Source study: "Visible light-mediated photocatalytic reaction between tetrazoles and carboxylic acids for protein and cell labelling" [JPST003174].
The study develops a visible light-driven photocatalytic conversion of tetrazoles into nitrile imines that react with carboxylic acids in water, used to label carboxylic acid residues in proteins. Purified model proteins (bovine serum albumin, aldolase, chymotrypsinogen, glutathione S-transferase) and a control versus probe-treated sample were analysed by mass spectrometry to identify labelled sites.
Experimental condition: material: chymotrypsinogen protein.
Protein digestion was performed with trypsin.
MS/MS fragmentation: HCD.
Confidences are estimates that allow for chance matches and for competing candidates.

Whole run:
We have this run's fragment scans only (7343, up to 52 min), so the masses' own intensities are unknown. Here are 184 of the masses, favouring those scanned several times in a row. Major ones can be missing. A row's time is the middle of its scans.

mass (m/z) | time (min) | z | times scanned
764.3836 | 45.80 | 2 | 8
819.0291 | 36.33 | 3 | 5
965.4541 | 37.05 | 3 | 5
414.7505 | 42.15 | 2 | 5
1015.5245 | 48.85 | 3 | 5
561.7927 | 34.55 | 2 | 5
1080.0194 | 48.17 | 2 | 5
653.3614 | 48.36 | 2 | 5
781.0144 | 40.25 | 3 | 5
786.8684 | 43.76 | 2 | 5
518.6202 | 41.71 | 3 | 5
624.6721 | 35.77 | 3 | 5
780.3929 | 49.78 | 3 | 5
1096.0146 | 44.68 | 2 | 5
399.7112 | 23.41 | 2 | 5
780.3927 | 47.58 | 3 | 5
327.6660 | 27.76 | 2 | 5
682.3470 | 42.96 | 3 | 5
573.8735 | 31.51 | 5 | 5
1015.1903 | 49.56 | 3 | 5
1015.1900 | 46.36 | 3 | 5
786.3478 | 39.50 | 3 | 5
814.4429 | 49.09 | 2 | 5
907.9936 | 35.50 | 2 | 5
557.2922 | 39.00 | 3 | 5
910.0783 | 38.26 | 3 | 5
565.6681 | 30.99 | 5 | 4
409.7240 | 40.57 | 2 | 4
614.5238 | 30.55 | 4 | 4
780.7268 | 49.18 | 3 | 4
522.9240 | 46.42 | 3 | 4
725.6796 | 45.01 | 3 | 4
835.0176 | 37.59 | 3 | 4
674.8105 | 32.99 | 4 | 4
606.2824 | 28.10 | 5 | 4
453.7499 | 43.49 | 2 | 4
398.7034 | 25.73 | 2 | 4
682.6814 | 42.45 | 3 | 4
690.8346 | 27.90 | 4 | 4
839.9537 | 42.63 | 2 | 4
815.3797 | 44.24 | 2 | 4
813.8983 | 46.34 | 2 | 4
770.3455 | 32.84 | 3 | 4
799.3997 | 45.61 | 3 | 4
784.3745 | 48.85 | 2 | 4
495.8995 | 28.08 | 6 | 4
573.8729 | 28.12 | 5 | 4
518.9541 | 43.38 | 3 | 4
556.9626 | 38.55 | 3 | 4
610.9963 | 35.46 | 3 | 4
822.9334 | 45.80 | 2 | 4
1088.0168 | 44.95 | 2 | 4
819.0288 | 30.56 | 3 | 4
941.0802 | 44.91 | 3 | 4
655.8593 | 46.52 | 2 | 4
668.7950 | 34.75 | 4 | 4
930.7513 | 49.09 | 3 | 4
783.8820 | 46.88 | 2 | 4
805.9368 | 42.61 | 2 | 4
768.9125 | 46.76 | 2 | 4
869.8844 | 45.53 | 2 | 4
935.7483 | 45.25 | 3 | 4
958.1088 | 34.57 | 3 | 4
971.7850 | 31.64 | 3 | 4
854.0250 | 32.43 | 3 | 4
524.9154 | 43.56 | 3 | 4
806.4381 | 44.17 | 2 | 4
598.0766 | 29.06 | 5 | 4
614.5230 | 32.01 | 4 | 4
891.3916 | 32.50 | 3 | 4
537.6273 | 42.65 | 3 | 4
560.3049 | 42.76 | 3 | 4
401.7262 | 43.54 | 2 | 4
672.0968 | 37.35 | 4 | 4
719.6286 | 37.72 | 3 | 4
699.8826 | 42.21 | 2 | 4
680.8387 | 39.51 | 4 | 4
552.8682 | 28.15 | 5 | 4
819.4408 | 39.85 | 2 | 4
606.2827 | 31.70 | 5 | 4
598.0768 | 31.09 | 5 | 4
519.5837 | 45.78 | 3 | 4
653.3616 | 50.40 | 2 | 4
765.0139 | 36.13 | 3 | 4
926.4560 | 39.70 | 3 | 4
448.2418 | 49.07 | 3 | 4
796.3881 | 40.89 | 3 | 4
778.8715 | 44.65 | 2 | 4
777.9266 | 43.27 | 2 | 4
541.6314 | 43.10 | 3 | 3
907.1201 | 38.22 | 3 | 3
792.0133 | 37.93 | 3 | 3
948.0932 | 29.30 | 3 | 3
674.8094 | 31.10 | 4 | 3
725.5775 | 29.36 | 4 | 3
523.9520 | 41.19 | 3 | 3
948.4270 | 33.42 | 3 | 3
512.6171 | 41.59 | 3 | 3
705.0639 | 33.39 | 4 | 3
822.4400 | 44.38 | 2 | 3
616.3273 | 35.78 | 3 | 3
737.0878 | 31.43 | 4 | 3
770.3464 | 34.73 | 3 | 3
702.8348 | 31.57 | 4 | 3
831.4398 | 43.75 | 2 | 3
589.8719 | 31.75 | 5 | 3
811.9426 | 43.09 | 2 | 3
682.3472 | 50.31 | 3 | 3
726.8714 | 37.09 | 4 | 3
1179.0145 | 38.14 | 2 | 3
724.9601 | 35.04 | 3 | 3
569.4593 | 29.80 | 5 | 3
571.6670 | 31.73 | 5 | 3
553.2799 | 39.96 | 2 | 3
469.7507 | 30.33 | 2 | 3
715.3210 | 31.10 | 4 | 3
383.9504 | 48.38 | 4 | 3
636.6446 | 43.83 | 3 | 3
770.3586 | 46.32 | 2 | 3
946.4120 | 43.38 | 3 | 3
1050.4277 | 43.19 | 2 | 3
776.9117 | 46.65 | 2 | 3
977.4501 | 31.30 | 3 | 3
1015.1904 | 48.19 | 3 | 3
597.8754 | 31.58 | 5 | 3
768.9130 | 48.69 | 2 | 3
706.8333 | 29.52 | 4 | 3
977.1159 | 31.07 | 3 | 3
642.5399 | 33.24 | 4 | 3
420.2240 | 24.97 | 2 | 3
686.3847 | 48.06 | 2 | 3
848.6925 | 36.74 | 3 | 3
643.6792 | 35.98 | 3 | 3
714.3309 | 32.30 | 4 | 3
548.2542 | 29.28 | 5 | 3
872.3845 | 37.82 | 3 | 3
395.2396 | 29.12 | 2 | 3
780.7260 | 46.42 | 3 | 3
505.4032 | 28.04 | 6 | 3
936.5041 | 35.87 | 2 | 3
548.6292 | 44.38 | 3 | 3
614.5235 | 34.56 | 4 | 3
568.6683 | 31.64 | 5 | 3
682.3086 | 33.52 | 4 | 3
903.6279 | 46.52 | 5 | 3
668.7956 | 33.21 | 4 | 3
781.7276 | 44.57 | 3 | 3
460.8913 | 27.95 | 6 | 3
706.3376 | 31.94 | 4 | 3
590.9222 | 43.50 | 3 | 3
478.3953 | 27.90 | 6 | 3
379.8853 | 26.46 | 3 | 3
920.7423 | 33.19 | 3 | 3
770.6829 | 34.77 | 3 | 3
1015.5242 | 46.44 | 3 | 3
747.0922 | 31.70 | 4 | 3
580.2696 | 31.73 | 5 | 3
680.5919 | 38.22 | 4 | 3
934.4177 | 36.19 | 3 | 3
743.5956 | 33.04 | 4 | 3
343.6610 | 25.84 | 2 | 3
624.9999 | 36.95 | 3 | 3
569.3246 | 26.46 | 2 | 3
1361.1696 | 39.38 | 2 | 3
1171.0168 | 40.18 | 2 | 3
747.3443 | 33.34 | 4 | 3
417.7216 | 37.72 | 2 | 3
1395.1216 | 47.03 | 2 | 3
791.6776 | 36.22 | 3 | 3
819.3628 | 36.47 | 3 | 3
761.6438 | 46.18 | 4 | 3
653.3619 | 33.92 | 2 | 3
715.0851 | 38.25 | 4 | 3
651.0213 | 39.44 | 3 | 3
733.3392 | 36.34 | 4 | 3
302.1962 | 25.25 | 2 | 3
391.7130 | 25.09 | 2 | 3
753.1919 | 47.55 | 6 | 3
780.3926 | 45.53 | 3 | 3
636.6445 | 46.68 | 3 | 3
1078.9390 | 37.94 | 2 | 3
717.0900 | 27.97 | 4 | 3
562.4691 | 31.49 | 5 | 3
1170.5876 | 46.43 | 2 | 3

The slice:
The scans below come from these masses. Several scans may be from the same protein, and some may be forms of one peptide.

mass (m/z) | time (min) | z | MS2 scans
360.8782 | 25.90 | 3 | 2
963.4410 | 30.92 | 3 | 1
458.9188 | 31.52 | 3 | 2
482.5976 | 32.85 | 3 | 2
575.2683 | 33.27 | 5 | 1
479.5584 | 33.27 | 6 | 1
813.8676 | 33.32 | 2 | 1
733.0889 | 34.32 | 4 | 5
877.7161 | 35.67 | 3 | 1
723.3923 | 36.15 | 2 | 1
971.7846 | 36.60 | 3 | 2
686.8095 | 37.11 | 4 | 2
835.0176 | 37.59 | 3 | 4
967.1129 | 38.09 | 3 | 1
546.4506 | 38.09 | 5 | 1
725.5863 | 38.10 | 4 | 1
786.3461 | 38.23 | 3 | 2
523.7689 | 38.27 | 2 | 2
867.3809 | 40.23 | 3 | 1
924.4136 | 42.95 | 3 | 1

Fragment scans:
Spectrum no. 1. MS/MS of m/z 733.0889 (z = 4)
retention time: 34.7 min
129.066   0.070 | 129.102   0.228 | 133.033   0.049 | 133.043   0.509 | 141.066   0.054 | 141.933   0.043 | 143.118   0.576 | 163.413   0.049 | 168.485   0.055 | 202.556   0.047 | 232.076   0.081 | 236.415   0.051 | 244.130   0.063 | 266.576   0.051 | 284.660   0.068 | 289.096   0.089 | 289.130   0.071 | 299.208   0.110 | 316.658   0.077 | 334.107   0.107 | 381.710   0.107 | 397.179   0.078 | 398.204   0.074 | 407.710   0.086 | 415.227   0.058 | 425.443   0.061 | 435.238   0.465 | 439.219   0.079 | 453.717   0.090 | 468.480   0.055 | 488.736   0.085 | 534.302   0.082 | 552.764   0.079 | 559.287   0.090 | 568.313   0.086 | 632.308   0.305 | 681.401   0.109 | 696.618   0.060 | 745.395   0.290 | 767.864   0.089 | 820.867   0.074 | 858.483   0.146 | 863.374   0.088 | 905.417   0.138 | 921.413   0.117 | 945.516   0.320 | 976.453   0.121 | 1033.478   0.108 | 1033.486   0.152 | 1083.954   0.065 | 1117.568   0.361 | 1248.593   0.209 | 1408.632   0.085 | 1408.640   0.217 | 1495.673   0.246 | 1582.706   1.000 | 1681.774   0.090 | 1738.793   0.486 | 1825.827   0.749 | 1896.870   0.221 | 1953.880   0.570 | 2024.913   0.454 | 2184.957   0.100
Proposed peptides:
- IK[Carbamidomethyl]DAM[Oxidation]IC[Carbamidomethyl]AGASGVSSC[Carbamidomethyl]MGDSGGPLVC[Carbamidomethyl]KK, probability 60%
- [Carbamidomethyl]-IKDAM[Oxidation]IC[Carbamidomethyl]AGASGVSSC[Carbamidomethyl]MGDSGGPLVC[Carbamidomethyl]KK, probability 10%
- other, probability 30%
The fragments leave the site open.
From: Chymotrypsinogen A (P00766), if the peptide is right
Peak labels for the first candidate: y3 (435.238) | y4 (534.302) | y8 (858.483) | y9 (945.516) | y11 (1117.568) | y11 2+ (559.287) | y13 (1408.640) | y14 (1495.673) | y15 (1582.706) | y16 (1681.774) | y17 (1738.793) | y18 (1825.827) | y19 (1896.870) | y20 (1953.880) | y21 (2024.913) | y22 (2184.957) | y27 2+ (1408.632) | b2 (299.208) | b5 (632.308) | b5 2+ (316.658) | b6 (745.395) | b7 (905.417) | b8 (976.453) | b8 2+ (488.736) | b9 (1033.478) | b10 2+ (552.764) | y1-H2O (129.102) | b5-CH4SO (568.313) | internal-AG (129.066) | internal-C[Carbamidomethyl]A (232.076) | internal-SGV (244.130) | internal-C[Carbamidomethyl]AG (289.096) | internal-DAM[Oxidation] (334.107) | C(cam) immonium (133.043)

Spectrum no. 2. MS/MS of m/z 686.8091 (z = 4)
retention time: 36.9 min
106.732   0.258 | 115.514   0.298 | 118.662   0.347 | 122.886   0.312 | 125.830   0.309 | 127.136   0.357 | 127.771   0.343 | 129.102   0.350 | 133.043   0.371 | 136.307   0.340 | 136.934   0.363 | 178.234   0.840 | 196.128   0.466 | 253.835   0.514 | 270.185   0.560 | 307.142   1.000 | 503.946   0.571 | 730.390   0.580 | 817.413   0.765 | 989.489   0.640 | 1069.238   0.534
Proposed peptides:
- IKDAM[Oxidation]IC[Carbamidomethyl]AGASGVSSC[Carbamidomethyl]MGDSGGPLVC[Carbamidomethyl]K, probability 35%
- IKDAMIC[Carbamidomethyl]AGASGVSSC[Carbamidomethyl]M[Oxidation]GDSGGPLVC[Carbamidomethyl]K, probability 25%
- other, probability 40%
The fragments leave the site open.
From: Chymotrypsinogen A (P00766), if the peptide is right
Peak labels for the first candidate: y2 (307.142) | y7 (730.390) | y8 (817.413) | y10 (989.489) | y1-H2O (129.102) | C(cam) immonium (133.043)

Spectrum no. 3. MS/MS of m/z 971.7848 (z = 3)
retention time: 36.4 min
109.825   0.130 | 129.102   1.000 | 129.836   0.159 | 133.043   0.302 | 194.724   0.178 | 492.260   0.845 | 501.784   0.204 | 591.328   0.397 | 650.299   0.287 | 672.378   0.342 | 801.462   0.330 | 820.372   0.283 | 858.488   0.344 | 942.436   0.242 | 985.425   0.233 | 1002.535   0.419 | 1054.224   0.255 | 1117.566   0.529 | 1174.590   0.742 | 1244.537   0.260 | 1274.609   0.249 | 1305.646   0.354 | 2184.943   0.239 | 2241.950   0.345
Proposed peptides:
- IKDAMIC[Carbamidomethyl]AGASGVSSC[Carbamidomethyl]MGDSGGPLVC[Carbamidomethyl]K[Carbamidomethyl]K, probability 40%
- other, probability 60%
From: Chymotrypsinogen A (P00766), if the peptide is right
Peak labels: y3 (492.260) | y4 (591.328) | y6 (801.462) | y7 (858.488) | y9 (1002.535) | y10 (1117.566) | y11 (1174.590) | y12 (1305.646) | y15 2+ (820.372) | y22 (2241.950) | b6 (672.378) | b13 (1274.609) | y1-H2O (129.102) | b9-H2O (942.436) | C(cam) immonium (133.043)

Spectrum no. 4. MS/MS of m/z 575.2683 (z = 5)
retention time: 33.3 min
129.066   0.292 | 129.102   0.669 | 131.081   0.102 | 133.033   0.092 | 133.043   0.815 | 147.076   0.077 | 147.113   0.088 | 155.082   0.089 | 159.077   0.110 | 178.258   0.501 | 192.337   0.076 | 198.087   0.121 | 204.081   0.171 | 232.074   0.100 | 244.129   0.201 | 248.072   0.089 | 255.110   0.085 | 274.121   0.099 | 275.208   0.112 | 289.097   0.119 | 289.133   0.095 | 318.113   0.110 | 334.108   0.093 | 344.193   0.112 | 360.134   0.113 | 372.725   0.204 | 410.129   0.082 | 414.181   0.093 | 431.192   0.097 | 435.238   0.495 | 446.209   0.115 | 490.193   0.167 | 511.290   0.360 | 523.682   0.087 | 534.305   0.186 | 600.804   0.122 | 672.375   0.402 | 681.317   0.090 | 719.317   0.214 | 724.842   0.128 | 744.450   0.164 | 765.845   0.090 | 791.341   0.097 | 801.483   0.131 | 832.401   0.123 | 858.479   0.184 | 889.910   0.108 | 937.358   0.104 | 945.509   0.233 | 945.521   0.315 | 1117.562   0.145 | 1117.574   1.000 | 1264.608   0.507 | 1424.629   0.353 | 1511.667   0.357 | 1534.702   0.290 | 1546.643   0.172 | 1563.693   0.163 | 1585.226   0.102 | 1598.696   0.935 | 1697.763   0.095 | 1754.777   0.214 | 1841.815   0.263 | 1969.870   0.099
Proposed peptides:
- IKDAMIC[Carbamidomethyl]AGASGVSSC[Carbamidomethyl]M[Oxidation]GDSGGPLVC[Carbamidomethyl]KK, probability 99%
From: Chymotrypsinogen A (P00766)
Peak labels: y1 (147.113) | y2 (275.208) | y3 (435.238) | y4 (534.305) | y6 (744.450) | y6 2+ (372.725) | y8 (858.479) | y9 (945.521) | y11 (1117.562) | y12 (1264.608) | y13 (1424.629) | y14 (1511.667) | y15 (1598.696) | y16 (1697.763) | y17 (1754.777) | y18 (1841.815) | y20 (1969.870) | b6 (672.375) | b7 (832.401) | b15 2+ (724.842) | y1-H2O (129.102) | y15-CH4SO (1534.702) | y15-NH3 2+ (791.341) | internal-AG (129.066) | internal-AS-CO (131.081) | internal-GP (155.082) | internal-AS (159.077) | internal-C[Carbamidomethyl]A-CO (204.081) | internal-C[Carbamidomethyl]A (232.074) | internal-KD (244.129) | internal-IC[Carbamidomethyl] (274.121) | internal-C[Carbamidomethyl]AG (289.097) | internal-C[Carbamidomethyl]K (289.133) | internal-DAM (318.113) | internal-C[Carbamidomethyl]AGA (360.134) | internal-DAMI (431.192) | internal-KDAM (446.209) | C(cam) immonium (133.043)

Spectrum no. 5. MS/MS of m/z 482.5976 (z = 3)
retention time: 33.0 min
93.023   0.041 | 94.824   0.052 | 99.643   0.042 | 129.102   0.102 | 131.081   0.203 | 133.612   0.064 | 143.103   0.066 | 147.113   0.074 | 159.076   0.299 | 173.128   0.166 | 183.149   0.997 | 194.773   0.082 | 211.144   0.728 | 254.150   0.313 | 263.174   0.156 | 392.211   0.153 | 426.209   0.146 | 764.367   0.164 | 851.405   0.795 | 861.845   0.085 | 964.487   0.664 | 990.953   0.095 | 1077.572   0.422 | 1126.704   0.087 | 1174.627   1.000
Proposed peptides:
- ASLPLLSNTNC[Carbamidomethyl]KK, probability 99%
From: Chymotrypsinogen A (P00766)
Peak labels: y1 (147.113) | y6 (764.367) | y7 (851.405) | y7 2+ (426.209) | y8 (964.487) | y9 (1077.572) | y10 (1174.627) | y10 3+ (392.211) | b2 (159.076) | y1-H2O (129.102) | b3-H2O (254.150) | a2 (131.081) | internal-LP-CO (183.149) | internal-LP (211.144)

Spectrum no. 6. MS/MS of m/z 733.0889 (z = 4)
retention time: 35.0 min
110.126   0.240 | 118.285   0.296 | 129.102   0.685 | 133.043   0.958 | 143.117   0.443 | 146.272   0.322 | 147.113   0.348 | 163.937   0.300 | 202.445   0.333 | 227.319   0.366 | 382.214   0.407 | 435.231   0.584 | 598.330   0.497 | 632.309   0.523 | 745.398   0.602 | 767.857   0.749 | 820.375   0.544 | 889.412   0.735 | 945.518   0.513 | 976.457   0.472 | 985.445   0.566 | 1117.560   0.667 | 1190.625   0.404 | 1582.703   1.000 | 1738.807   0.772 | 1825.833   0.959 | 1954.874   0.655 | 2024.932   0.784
Proposed peptides:
- [Carbamidomethyl]-IKDAM[Oxidation]IC[Carbamidomethyl]AGASGVSSC[Carbamidomethyl]MGDSGGPLVC[Carbamidomethyl]KK, probability 25%
- IK[Carbamidomethyl]DAM[Oxidation]IC[Carbamidomethyl]AGASGVSSC[Carbamidomethyl]MGDSGGPLVC[Carbamidomethyl]KK, probability 10%
- other, probability 65%
The fragments leave the site open.
From: Chymotrypsinogen A (P00766), if the peptide is right
Peak labels for the first candidate: y1 (147.113) | y3 (435.231) | y9 (945.518) | y11 (1117.560) | y15 (1582.703) | y17 (1738.807) | y18 (1825.833) | y21 (2024.932) | b5 (632.309) | b6 (745.398) | b8 (976.457) | y1-H2O (129.102) | a1 (143.117) | C(cam) immonium (133.043)

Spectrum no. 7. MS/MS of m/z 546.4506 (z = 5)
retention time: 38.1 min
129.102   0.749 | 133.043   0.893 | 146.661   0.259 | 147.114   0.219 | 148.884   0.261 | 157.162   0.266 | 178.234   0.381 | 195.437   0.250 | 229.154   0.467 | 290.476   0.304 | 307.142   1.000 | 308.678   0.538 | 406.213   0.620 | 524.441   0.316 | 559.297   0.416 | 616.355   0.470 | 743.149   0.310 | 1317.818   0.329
Proposed peptides:
- IKDAMIC[Carbamidomethyl]AGASGVSSC[Carbamidomethyl]MGDSGGPLVC[Carbamidomethyl]K, probability 60%
- other, probability 40%
From: Chymotrypsinogen A (P00766), if the peptide is right
Peak labels: y1 (147.114) | y2 (307.142) | y3 (406.213) | y5 (616.355) | y5 2+ (308.678) | b5 (559.297) | y1-H2O (129.102) | C(cam) immonium (133.043)

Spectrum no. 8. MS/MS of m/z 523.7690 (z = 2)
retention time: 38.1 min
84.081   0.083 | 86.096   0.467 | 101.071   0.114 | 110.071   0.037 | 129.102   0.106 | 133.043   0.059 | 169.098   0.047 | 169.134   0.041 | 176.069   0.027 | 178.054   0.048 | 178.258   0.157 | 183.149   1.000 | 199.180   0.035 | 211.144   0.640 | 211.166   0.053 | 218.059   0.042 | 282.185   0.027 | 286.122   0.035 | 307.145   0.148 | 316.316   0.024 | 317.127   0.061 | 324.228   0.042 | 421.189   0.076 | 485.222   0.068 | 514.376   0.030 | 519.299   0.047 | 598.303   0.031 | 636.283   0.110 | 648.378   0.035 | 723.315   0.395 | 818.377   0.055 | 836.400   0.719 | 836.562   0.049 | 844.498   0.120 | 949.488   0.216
Proposed peptides:
- PLLSNTNC[Carbamidomethyl]K, probability 99%
From: Chymotrypsinogen A (P00766)
Peak labels: y2 (307.145) | y3 (421.189) | y5 (636.283) | y6 (723.315) | y7 (836.400) | y8 (949.488) | b2 (211.144) | b3 (324.228) | y1-H2O (129.102) | y7-H2O (818.377) | a2 (183.149) | K-NH3 immonium (84.081) | L/I immonium (86.096) | C(cam) immonium (133.043)

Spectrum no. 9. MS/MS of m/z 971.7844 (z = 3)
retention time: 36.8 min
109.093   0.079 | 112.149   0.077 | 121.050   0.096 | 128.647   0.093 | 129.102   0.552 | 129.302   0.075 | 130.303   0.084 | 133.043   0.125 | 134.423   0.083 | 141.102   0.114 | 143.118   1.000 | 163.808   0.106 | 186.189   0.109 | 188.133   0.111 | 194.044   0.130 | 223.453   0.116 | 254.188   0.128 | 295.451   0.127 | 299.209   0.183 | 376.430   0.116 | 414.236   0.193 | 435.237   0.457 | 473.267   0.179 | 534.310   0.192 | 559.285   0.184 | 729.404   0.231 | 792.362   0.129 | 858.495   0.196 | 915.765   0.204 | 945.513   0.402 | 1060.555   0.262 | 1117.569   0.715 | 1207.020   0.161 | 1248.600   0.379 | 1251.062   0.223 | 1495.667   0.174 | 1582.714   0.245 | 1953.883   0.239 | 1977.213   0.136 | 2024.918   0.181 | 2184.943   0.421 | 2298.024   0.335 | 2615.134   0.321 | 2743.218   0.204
Proposed peptides:
- IK[Carbamidomethyl]DAMIC[Carbamidomethyl]AGASGVSSC[Carbamidomethyl]MGDSGGPLVC[Carbamidomethyl]KK, probability 45%
- [Carbamidomethyl]-IKDAMIC[Carbamidomethyl]AGASGVSSC[Carbamidomethyl]MGDSGGPLVC[Carbamidomethyl]KK, probability 40%
- other, probability 15%
The fragments leave the site open.
From: Chymotrypsinogen A (P00766)
Peak labels for the first candidate: y3 (435.237) | y4 (534.310) | y8 (858.495) | y9 (945.513) | y9 2+ (473.267) | y10 (1060.555) | y11 (1117.569) | y11 2+ (559.285) | y12 (1248.600) | y14 (1495.667) | y15 (1582.714) | y20 (1953.883) | y21 (2024.918) | y22 (2184.943) | y23 (2298.024) | y26 (2615.134) | b2 (299.209) | b3 (414.236) | b6 (729.404) | y1-H2O (129.102) | b2-H2O 2+ (141.102) | C(cam) immonium (133.043)

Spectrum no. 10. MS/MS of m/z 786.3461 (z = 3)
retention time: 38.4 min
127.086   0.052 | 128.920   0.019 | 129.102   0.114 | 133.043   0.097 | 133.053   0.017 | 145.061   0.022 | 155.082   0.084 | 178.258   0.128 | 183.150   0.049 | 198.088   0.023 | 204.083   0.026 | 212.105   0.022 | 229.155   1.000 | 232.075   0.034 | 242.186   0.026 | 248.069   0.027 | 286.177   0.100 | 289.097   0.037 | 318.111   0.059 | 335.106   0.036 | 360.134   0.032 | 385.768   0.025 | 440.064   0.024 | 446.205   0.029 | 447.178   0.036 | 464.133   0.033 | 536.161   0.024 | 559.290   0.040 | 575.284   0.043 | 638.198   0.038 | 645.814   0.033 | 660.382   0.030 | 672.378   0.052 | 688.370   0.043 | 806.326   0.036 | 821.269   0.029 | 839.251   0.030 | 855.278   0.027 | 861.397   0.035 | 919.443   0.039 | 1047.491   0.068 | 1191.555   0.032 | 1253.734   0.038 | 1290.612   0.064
Proposed peptides:
- IKDAM[Oxidation]IC[Carbamidomethyl]AGASGVSSC[Carbamidomethyl]MGDSGGPL, probability 90%
From: Chymotrypsinogen A (P00766)
Peak labels: y2 (229.155) | y3 (286.177) | b2 (242.186) | b5 (575.284) | b6 (688.370) | b8 (919.443) | b10 (1047.491) | b12 (1191.555) | b13 (1290.612) | b13 2+ (645.814) | internal-GP-CO (127.086) | internal-SG (145.061) | internal-GP (155.082) | internal-GGP (212.105) | internal-C[Carbamidomethyl]A (232.075) | internal-SC[Carbamidomethyl] (248.069) | internal-C[Carbamidomethyl]AG (289.097) | internal-C[Carbamidomethyl]AGA (360.134) | C(cam) immonium (133.043)

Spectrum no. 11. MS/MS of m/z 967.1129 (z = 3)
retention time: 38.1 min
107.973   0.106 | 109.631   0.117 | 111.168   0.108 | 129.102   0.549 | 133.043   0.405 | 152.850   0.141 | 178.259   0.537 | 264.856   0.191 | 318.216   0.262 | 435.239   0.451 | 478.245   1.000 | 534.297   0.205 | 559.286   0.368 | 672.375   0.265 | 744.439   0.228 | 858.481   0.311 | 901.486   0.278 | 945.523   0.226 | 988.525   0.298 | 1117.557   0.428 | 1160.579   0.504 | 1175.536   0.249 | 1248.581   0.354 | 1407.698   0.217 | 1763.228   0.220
Proposed peptides:
- IKDAMIC[Carbamidomethyl]AGASGVSSC[Carbamidomethyl]MGDSGGPLVC[Carbamidomethyl]K[Carbamyl]K, probability 30%
- other, probability 70%
From: Chymotrypsinogen A (P00766), if the peptide is right
Peak labels: y2 (318.216) | y3 (478.245) | y8 (901.486) | y9 (988.525) | y11 (1160.579) | b5 (559.286) | b6 (672.375) | b12 (1175.536) | y1-H2O (129.102) | C(cam) immonium (133.043)

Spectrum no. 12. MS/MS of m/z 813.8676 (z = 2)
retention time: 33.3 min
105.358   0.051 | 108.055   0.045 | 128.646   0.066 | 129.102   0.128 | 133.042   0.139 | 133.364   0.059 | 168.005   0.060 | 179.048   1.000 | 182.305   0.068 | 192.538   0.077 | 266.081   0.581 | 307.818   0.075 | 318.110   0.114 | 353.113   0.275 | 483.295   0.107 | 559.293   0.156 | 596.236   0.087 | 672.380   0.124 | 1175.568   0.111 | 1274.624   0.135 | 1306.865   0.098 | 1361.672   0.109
Compared with scan 4, the neutral mass is about 1245.58 Da lighter. Recurring here: that scan's b6. Moved by the same mass: that scan's y13 to 179.048 (y1 here), y14 to 266.081 (y2 here), y15 to 353.113 (y3 here), y18 to 596.236 (y6 here).
Proposed peptides:
- IKDAMIC[Carbamidomethyl]AGASGVSSC[Carbamidomethyl], probability 90%
From: Chymotrypsinogen A (P00766)
Peak labels: y1 (179.048) | y2 (266.081) | y3 (353.113) | y6 (596.236) | b5 (559.293) | b6 (672.380) | b12 (1175.568) | b13 (1274.624) | b14 (1361.672) | internal-DAM (318.110) | C(cam) immonium (133.042)

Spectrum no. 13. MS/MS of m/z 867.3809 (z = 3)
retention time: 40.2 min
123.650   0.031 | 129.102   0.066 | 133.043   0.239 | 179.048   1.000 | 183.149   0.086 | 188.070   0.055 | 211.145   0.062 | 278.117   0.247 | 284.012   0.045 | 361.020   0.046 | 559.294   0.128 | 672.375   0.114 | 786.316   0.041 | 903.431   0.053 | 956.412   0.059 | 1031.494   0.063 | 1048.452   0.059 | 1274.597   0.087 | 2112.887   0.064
Against scan 12, this peptide measures about 973.40 Da heavier. Shared peaks include scan 12's b5, b6 and y1.
Proposed peptides:
- IKDAMIC[Carbamidomethyl]AGASGVSSC[Carbamidomethyl]MGDSGGPLVC[Carbamidomethyl], probability 90%
From: Chymotrypsinogen A (P00766)
Peak labels: y1 (179.048) | y2 (278.117) | b5 (559.294) | b6 (672.375) | b8 (903.431) | b10 (1031.494) | b19 2+ (956.412) | b22 (2112.887) | b22-NH3 2+ (1048.452) | internal-PL-CO (183.149) | internal-PL (211.145) | C(cam) immonium (133.043)

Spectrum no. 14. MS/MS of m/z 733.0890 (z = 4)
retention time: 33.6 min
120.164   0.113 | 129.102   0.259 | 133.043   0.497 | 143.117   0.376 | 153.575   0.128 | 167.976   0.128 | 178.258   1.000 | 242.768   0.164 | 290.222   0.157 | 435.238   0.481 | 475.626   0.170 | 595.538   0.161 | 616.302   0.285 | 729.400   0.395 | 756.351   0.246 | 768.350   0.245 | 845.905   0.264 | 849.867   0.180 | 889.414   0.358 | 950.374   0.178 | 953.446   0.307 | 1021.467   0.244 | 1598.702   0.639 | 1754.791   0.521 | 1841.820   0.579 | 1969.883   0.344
Proposed peptides:
- [Carbamidomethyl]-IKDAMIC[Carbamidomethyl]AGASGVSSC[Carbamidomethyl]M[Oxidation]GDSGGPLVC[Carbamidomethyl]KK, probability 15%
- IK[Carbamidomethyl]DAMIC[Carbamidomethyl]AGASGVSSC[Carbamidomethyl]M[Oxidation]GDSGGPLVC[Carbamidomethyl]KK, probability 10%
- IKD[Carbamidomethyl]AMIC[Carbamidomethyl]AGASGVSSC[Carbamidomethyl]M[Oxidation]GDSGGPLVC[Carbamidomethyl]KK, probability 5%
- other, probability 70%
The fragments leave the site open.
From: Chymotrypsinogen A (P00766), if the peptide is right
Peak labels for the first candidate: y3 (435.238) | y15 (1598.702) | y17 (1754.791) | y18 (1841.820) | y20 (1969.883) | b6 (729.400) | y1-H2O (129.102) | a1 (143.117) | C(cam) immonium (133.043)

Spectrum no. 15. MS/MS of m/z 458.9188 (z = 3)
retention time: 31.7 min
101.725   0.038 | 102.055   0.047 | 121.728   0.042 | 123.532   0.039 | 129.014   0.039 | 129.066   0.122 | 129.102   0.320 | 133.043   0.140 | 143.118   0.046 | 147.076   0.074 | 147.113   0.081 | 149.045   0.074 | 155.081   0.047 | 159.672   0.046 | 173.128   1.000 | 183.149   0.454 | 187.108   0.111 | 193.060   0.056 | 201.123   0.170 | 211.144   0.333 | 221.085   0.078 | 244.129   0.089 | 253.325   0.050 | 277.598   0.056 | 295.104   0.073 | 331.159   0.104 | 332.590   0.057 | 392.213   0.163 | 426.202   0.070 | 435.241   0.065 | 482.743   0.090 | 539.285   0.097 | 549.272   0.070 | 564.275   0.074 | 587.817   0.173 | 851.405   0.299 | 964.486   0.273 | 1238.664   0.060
Against scan 5, this peptide measures about 71.04 Da lighter. The peaks in common include scan 5's y1, y7, y7 2+, y8 and y10 3+.
Proposed peptides:
- SLPLLSNTNC[Carbamidomethyl]KK, probability 99%
From: Chymotrypsinogen A (P00766)
Peak labels: y1 (147.113) | y3 (435.241) | y4 (549.272) | y7 (851.405) | y7 2+ (426.202) | y8 (964.486) | y8 2+ (482.743) | y9 2+ (539.285) | y10 2+ (587.817) | y10 3+ (392.213) | b2 (201.123) | y1-H2O (129.102) | a2 (173.128) | internal-LP-CO (183.149) | internal-LP (211.144) | C(cam) immonium (133.043)

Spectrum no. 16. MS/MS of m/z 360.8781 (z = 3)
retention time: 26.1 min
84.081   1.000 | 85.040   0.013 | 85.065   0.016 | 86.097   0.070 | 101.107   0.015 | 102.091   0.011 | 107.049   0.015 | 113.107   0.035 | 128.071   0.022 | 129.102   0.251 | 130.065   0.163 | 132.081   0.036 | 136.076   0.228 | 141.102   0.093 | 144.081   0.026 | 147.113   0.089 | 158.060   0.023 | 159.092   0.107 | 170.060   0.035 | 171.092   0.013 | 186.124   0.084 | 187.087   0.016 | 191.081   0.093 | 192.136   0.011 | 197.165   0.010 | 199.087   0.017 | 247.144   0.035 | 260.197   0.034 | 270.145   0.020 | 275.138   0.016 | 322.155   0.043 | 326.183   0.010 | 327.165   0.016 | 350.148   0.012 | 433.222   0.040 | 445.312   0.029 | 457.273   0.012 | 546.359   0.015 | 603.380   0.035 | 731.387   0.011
Proposed peptides:
- KYWGTK[Carbamidomethyl]IK, probability 75%
- other, probability 25%
From: Chymotrypsinogen A (P00766), if the peptide is right
Peak labels: y1 (147.113) | y2 (260.197) | y3 (445.312) | y4 (546.359) | y5 (603.380) | y1-H2O (129.102) | b2-NH3 (275.138) | a1 (101.107) | internal-GTK[Carbamidomethyl]I (457.273) | K-NH3 immonium (84.081) | L/I immonium (86.097) | Y immonium (136.076) | W immonium (159.092)

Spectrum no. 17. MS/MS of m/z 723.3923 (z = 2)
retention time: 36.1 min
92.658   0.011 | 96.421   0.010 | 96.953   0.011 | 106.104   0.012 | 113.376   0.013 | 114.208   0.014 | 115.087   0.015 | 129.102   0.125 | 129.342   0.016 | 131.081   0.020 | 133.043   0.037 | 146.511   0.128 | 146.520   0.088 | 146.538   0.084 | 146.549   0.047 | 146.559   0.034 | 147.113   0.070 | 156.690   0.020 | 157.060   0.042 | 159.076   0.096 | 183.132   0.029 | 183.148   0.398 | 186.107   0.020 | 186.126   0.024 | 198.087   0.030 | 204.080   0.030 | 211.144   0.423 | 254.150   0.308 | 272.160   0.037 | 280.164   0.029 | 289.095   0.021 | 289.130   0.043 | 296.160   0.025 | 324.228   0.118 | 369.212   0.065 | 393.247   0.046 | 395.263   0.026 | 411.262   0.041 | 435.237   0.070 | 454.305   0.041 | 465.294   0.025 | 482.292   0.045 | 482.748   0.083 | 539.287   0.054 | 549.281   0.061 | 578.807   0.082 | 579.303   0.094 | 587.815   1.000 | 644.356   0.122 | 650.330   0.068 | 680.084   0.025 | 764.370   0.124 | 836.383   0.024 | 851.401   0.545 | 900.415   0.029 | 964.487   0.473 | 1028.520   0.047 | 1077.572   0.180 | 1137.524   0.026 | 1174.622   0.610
Same neutral mass as scan 5, at another charge, but 3 min later. The peaks in common include scan 5's b2, y1, y6, y7, y8, y9 and y10.
Proposed peptides:
- ASLPLLSNTNC[Carbamidomethyl]KK, probability 99%
From: Chymotrypsinogen A (P00766)
Peak labels: y1 (147.113) | y3 (435.237) | y4 (549.281) | y5 (650.330) | y6 (764.370) | y7 (851.401) | y8 (964.487) | y8 2+ (482.748) | y9 (1077.572) | y9 2+ (539.287) | y10 (1174.622) | y10 2+ (587.815) | y11 2+ (644.356) | b2 (159.076) | b3 (272.160) | b4 (369.212) | b5 (482.292) | y1-H2O (129.102) | y10-H2O 2+ (578.807) | y10-NH3 2+ (579.303) | b3-H2O (254.150) | a2 (131.081) | a5 (454.305) | internal-LP-CO (183.148) | internal-LP (211.144) | internal-C[Carbamidomethyl]K (289.130) | internal-LPL (324.228) | internal-SLPL (411.262) | C(cam) immonium (133.043)

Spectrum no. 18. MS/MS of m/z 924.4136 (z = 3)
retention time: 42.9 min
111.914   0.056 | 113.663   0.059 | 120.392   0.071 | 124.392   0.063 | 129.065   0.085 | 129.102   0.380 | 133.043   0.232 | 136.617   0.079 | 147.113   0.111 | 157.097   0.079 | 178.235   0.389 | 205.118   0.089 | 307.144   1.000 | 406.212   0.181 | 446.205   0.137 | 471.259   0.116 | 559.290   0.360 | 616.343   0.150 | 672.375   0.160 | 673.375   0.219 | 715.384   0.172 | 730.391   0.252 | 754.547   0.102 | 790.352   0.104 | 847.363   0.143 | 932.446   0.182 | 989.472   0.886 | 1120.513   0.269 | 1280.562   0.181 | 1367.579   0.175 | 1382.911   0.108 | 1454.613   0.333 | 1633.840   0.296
Proposed peptides:
- IK[Carbamyl]DAMIC[Carbamidomethyl]AGASGVSSC[Carbamidomethyl]MGDSGGPLVC[Carbamidomethyl]K, probability 40%
- [Carbamyl]-IKDAMIC[Carbamidomethyl]AGASGVSSC[Carbamidomethyl]MGDSGGPLVC[Carbamidomethyl]K, probability 25%
- other, probability 35%
The fragments leave the site open.
From: Chymotrypsinogen A (P00766), if the peptide is right
Peak labels for the first candidate: y1 (147.113) | y2 (307.144) | y3 (406.212) | y5 (616.343) | y6 (673.375) | y7 (730.391) | y9 (932.446) | y10 (989.472) | y11 (1120.513) | y12 (1280.562) | y13 (1367.579) | y14 (1454.613) | b4 (471.259) | b6 (715.384) | y1-H2O (129.102) | internal-AG (129.065) | internal-GV (157.097) | C(cam) immonium (133.043)

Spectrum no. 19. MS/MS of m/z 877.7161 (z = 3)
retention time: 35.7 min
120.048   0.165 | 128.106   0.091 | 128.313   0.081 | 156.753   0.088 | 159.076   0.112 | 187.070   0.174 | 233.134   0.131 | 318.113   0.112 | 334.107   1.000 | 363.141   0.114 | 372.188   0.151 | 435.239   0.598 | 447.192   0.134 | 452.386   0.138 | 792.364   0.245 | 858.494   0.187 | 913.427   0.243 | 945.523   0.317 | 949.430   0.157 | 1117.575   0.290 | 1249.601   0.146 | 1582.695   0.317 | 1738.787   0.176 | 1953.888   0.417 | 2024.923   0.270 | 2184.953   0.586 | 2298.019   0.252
Relative to scan 4, the neutral mass is about 241.18 Da lighter. Recurring here: scan 4's y3, y8, y9 and y11.
Proposed peptides:
- DAM[Oxidation]IC[Carbamidomethyl]AGASGVSSC[Carbamidomethyl]MGDSGGPLVC[Carbamidomethyl]KK, probability 90%
From: Chymotrypsinogen A (P00766)
Peak labels: y3 (435.239) | y8 (858.494) | y9 (945.523) | y11 (1117.575) | y15 (1582.695) | y17 (1738.787) | y18 2+ (913.427) | y20 (1953.888) | y21 (2024.923) | y22 (2184.953) | y23 (2298.019) | b2 (187.070) | b3 (334.107) | b4 (447.192) | a2 (159.076)

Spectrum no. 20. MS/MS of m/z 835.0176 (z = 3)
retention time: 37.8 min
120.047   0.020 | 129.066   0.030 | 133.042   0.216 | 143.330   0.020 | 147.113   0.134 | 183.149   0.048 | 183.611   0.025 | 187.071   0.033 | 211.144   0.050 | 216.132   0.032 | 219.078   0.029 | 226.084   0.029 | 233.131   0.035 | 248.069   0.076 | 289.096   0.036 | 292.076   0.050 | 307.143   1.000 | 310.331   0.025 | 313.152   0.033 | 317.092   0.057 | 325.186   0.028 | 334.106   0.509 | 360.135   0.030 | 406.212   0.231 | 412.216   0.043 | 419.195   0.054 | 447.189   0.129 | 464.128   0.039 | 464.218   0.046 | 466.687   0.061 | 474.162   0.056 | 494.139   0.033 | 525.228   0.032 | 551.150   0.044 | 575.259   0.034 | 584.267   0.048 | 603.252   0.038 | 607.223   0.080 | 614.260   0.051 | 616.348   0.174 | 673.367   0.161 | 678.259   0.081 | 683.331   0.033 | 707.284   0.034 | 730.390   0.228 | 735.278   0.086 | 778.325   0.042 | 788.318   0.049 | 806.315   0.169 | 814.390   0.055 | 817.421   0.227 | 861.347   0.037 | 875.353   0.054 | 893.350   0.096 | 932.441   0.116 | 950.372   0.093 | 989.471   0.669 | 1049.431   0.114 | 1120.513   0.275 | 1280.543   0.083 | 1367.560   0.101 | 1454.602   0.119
Compared with scan 19, the neutral mass is about 128.10 Da lighter. Shared peaks include scan 19's b2, b3 and b4. Shifted by that mass: that scan's y3 to 307.143 (y2 here), y8 to 730.390 (y7 here), y9 to 817.421 (y8 here), y11 to 989.471 (y10 here), y15 to 1454.602 (y14 here).
Proposed peptides:
- DAM[Oxidation]IC[Carbamidomethyl]AGASGVSSC[Carbamidomethyl]MGDSGGPLVC[Carbamidomethyl]K, probability 99%
From: Chymotrypsinogen A (P00766)
Peak labels: y1 (147.113) | y2 (307.143) | y3 (406.212) | y5 (616.348) | y6 (673.367) | y7 (730.390) | y8 (817.421) | y9 (932.441) | y10 (989.471) | y11 (1120.513) | y12 (1280.543) | y13 (1367.560) | y14 (1454.602) | b2 (187.071) | b3 (334.106) | b4 (447.189) | b5 (607.223) | b6 (678.259) | b7 (735.278) | b8 (806.315) | b9 (893.350) | b10 (950.372) | b11 (1049.431) | b6-CH4SO (614.260) | a4 (419.195) | a7 (707.284) | a8 (778.325) | internal-AG (129.066) | internal-PL-CO (183.149) | internal-PL (211.144) | internal-AM[Oxidation] (219.078) | internal-SC[Carbamidomethyl] (248.069) | internal-C[Carbamidomethyl]AG (289.096) | internal-C[Carbamidomethyl]M (292.076) | internal-GGPL (325.186) | internal-C[Carbamidomethyl]AGA (360.135) | internal-C[Carbamidomethyl]MGD (464.128) | C(cam) immonium (133.042)

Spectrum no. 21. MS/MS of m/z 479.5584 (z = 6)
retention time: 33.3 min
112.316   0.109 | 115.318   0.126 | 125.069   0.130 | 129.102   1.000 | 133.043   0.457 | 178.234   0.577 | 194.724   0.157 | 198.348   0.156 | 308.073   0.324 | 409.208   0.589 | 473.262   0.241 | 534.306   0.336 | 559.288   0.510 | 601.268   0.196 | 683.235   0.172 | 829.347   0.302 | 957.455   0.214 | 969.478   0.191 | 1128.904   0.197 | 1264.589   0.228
Proposed peptides:
- IKDAMIC[Carbamidomethyl]AGASGVSSC[Carbamidomethyl]M[Oxidation]GDSGGPLVC[Carbamidomethyl]KK, probability 45%
- IKDAM[Oxidation]IC[Carbamidomethyl]AGASGVSSC[Carbamidomethyl]MGDSGGPLVC[Carbamidomethyl]KK, probability 10%
- other, probability 45%
The fragments leave the site open.
From: Chymotrypsinogen A (P00766), if the peptide is right
Peak labels for the first candidate: y4 (534.306) | y9 2+ (473.262) | y12 (1264.589) | b5 (559.288) | y1-H2O (129.102) | C(cam) immonium (133.043)

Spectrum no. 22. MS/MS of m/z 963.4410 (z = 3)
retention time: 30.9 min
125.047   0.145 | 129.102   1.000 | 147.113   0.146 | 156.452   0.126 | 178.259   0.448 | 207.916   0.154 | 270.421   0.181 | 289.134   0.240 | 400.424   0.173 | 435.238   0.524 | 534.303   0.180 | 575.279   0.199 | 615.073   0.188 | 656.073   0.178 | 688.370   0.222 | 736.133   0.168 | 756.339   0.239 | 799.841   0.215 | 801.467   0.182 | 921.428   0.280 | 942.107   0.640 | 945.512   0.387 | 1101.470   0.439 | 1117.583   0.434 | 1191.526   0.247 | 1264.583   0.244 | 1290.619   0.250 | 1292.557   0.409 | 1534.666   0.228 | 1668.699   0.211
Against scan 4, this peptide measures about 16.00 Da heavier. Recurring here: that scan's y1, y3, y4, y9, y11 and y12. Shifted by that mass: that scan's b6 to 688.370.
Proposed peptides:
- IKDAM[Oxidation]IC[Carbamidomethyl]AGASGVSSC[Carbamidomethyl]M[Oxidation]GDSGGPLVC[Carbamidomethyl]KK, probability 90%
From: Chymotrypsinogen A (P00766)
Peak labels: y1 (147.113) | y3 (435.238) | y4 (534.303) | y7 (801.467) | y9 (945.512) | y11 (1117.583) | y12 (1264.583) | y14 2+ (756.339) | y15 2+ (799.841) | y18 2+ (921.428) | b5 (575.279) | b6 (688.370) | b13 (1290.619) | y1-H2O (129.102) | prec-CH4SO 3+ (942.107) | internal-C[Carbamidomethyl]K (289.134)

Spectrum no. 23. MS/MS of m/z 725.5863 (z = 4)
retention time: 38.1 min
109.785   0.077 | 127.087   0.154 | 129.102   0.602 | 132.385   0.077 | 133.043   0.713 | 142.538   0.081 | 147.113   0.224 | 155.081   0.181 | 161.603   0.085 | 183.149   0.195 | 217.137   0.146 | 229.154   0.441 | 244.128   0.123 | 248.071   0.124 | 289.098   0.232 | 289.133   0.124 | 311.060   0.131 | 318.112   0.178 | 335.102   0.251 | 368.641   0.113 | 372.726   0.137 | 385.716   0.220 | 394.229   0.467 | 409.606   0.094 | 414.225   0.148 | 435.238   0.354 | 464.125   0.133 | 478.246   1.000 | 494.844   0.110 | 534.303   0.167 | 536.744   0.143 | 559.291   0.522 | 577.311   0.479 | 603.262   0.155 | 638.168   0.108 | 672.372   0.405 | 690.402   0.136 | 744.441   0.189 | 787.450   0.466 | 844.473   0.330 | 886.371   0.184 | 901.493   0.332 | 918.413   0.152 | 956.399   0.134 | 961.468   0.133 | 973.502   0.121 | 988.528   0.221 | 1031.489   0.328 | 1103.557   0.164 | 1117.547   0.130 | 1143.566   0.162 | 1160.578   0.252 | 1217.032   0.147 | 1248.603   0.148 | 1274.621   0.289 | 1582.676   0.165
Relative to scan 13, this peptide measures about 299.20 Da heavier. Recurring here: that scan's b5, b6, b10 and b19 2+. Moved by the same mass: scan 13's y1 to 478.246 (y3 here), y2 to 577.311 (y4 here).
Proposed peptides:
- IKDAMIC[Carbamidomethyl]AGASGVSSC[Carbamidomethyl]MGDSGGPLVC[Carbamidomethyl]K[Carbamyl]K, probability 90%
From: Chymotrypsinogen A (P00766)
Peak labels: y1 (147.113) | y3 (478.246) | y4 (577.311) | y5 (690.402) | y6 (787.450) | y6 2+ (394.229) | y7 (844.473) | y8 (901.493) | y9 (988.528) | y10 (1103.557) | y11 (1160.578) | b5 (559.291) | b6 (672.372) | b10 (1031.489) | b13 (1274.621) | b19 2+ (956.399) | b27 3+ (918.413) | y1-H2O (129.102) | y6-NH3 2+ (385.716) | y7-NH3 2+ (414.225) | internal-GP-CO (127.087) | internal-GP (155.081) | internal-KD (244.128) | internal-SC[Carbamidomethyl] (248.071) | internal-C[Carbamidomethyl]AG (289.098) | internal-DAM (318.112) | internal-SSC[Carbamidomethyl] (335.102) | internal-C[Carbamidomethyl]MGD (464.125) | C(cam) immonium (133.043)

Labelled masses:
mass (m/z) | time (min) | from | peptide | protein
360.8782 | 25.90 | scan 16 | KYWGTK[Carbamidomethyl]IK (uncertain) | Chymotrypsinogen A (P00766), if the peptide is right
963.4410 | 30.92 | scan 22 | IKDAM[Oxidation]IC[Carbamidomethyl]AGASGVSSC[Carbamidomethyl]M[Oxidation]GDSGGPLVC[Carbamidomethyl]KK | Chymotrypsinogen A (P00766)
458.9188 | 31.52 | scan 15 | SLPLLSNTNC[Carbamidomethyl]KK | Chymotrypsinogen A (P00766)
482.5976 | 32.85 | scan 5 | ASLPLLSNTNC[Carbamidomethyl]KK | Chymotrypsinogen A (P00766)
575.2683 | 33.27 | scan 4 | IKDAMIC[Carbamidomethyl]AGASGVSSC[Carbamidomethyl]M[Oxidation]GDSGGPLVC[Carbamidomethyl]KK | Chymotrypsinogen A (P00766)
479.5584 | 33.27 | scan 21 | IKDAMIC[Carbamidomethyl]AGASGVSSC[Carbamidomethyl]M[Oxidation]GDSGGPLVC[Carbamidomethyl]KK (only a guess) | Chymotrypsinogen A (P00766), if the peptide is right
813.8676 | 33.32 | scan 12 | IKDAMIC[Carbamidomethyl]AGASGVSSC[Carbamidomethyl] | Chymotrypsinogen A (P00766)
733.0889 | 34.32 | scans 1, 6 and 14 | IK[Carbamidomethyl]DAM[Oxidation]IC[Carbamidomethyl]AGASGVSSC[Carbamidomethyl]MGDSGGPLVC[Carbamidomethyl]KK (uncertain) | Chymotrypsinogen A (P00766), if the peptide is right
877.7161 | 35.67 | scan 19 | DAM[Oxidation]IC[Carbamidomethyl]AGASGVSSC[Carbamidomethyl]MGDSGGPLVC[Carbamidomethyl]KK | Chymotrypsinogen A (P00766)
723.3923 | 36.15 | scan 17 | ASLPLLSNTNC[Carbamidomethyl]KK | Chymotrypsinogen A (P00766)
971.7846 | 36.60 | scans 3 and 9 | IK[Carbamidomethyl]DAMIC[Carbamidomethyl]AGASGVSSC[Carbamidomethyl]MGDSGGPLVC[Carbamidomethyl]KK (site uncertain) | Chymotrypsinogen A (P00766)
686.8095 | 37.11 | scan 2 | IKDAM[Oxidation]IC[Carbamidomethyl]AGASGVSSC[Carbamidomethyl]MGDSGGPLVC[Carbamidomethyl]K (only a guess) | Chymotrypsinogen A (P00766), if the peptide is right
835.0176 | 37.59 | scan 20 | DAM[Oxidation]IC[Carbamidomethyl]AGASGVSSC[Carbamidomethyl]MGDSGGPLVC[Carbamidomethyl]K | Chymotrypsinogen A (P00766)
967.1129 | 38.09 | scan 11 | IKDAMIC[Carbamidomethyl]AGASGVSSC[Carbamidomethyl]MGDSGGPLVC[Carbamidomethyl]K[Carbamyl]K (only a guess) | Chymotrypsinogen A (P00766), if the peptide is right
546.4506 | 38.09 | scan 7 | IKDAMIC[Carbamidomethyl]AGASGVSSC[Carbamidomethyl]MGDSGGPLVC[Carbamidomethyl]K (uncertain) | Chymotrypsinogen A (P00766), if the peptide is right
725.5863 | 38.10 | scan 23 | IKDAMIC[Carbamidomethyl]AGASGVSSC[Carbamidomethyl]MGDSGGPLVC[Carbamidomethyl]K[Carbamyl]K | Chymotrypsinogen A (P00766)
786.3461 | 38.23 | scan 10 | IKDAM[Oxidation]IC[Carbamidomethyl]AGASGVSSC[Carbamidomethyl]MGDSGGPL | Chymotrypsinogen A (P00766)
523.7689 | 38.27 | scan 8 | PLLSNTNC[Carbamidomethyl]K | Chymotrypsinogen A (P00766)
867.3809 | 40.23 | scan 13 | IKDAMIC[Carbamidomethyl]AGASGVSSC[Carbamidomethyl]MGDSGGPLVC[Carbamidomethyl] | Chymotrypsinogen A (P00766)
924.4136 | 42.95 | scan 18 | IK[Carbamyl]DAMIC[Carbamidomethyl]AGASGVSSC[Carbamidomethyl]MGDSGGPLVC[Carbamidomethyl]K (only a guess) | Chymotrypsinogen A (P00766), if the peptide is right

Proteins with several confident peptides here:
- Scans 4, 5, 8, 9, 10, 12, 13, 15, 17, 19, 20, 22 and 23: 9 peptides of Chymotrypsinogen A (P00766). These scans cover residues 158-170 and 176-203 of its 245 residues. Scans 1, 2, 3, 6, 7, 11, 14, 16, 18 and 21 may belong here too.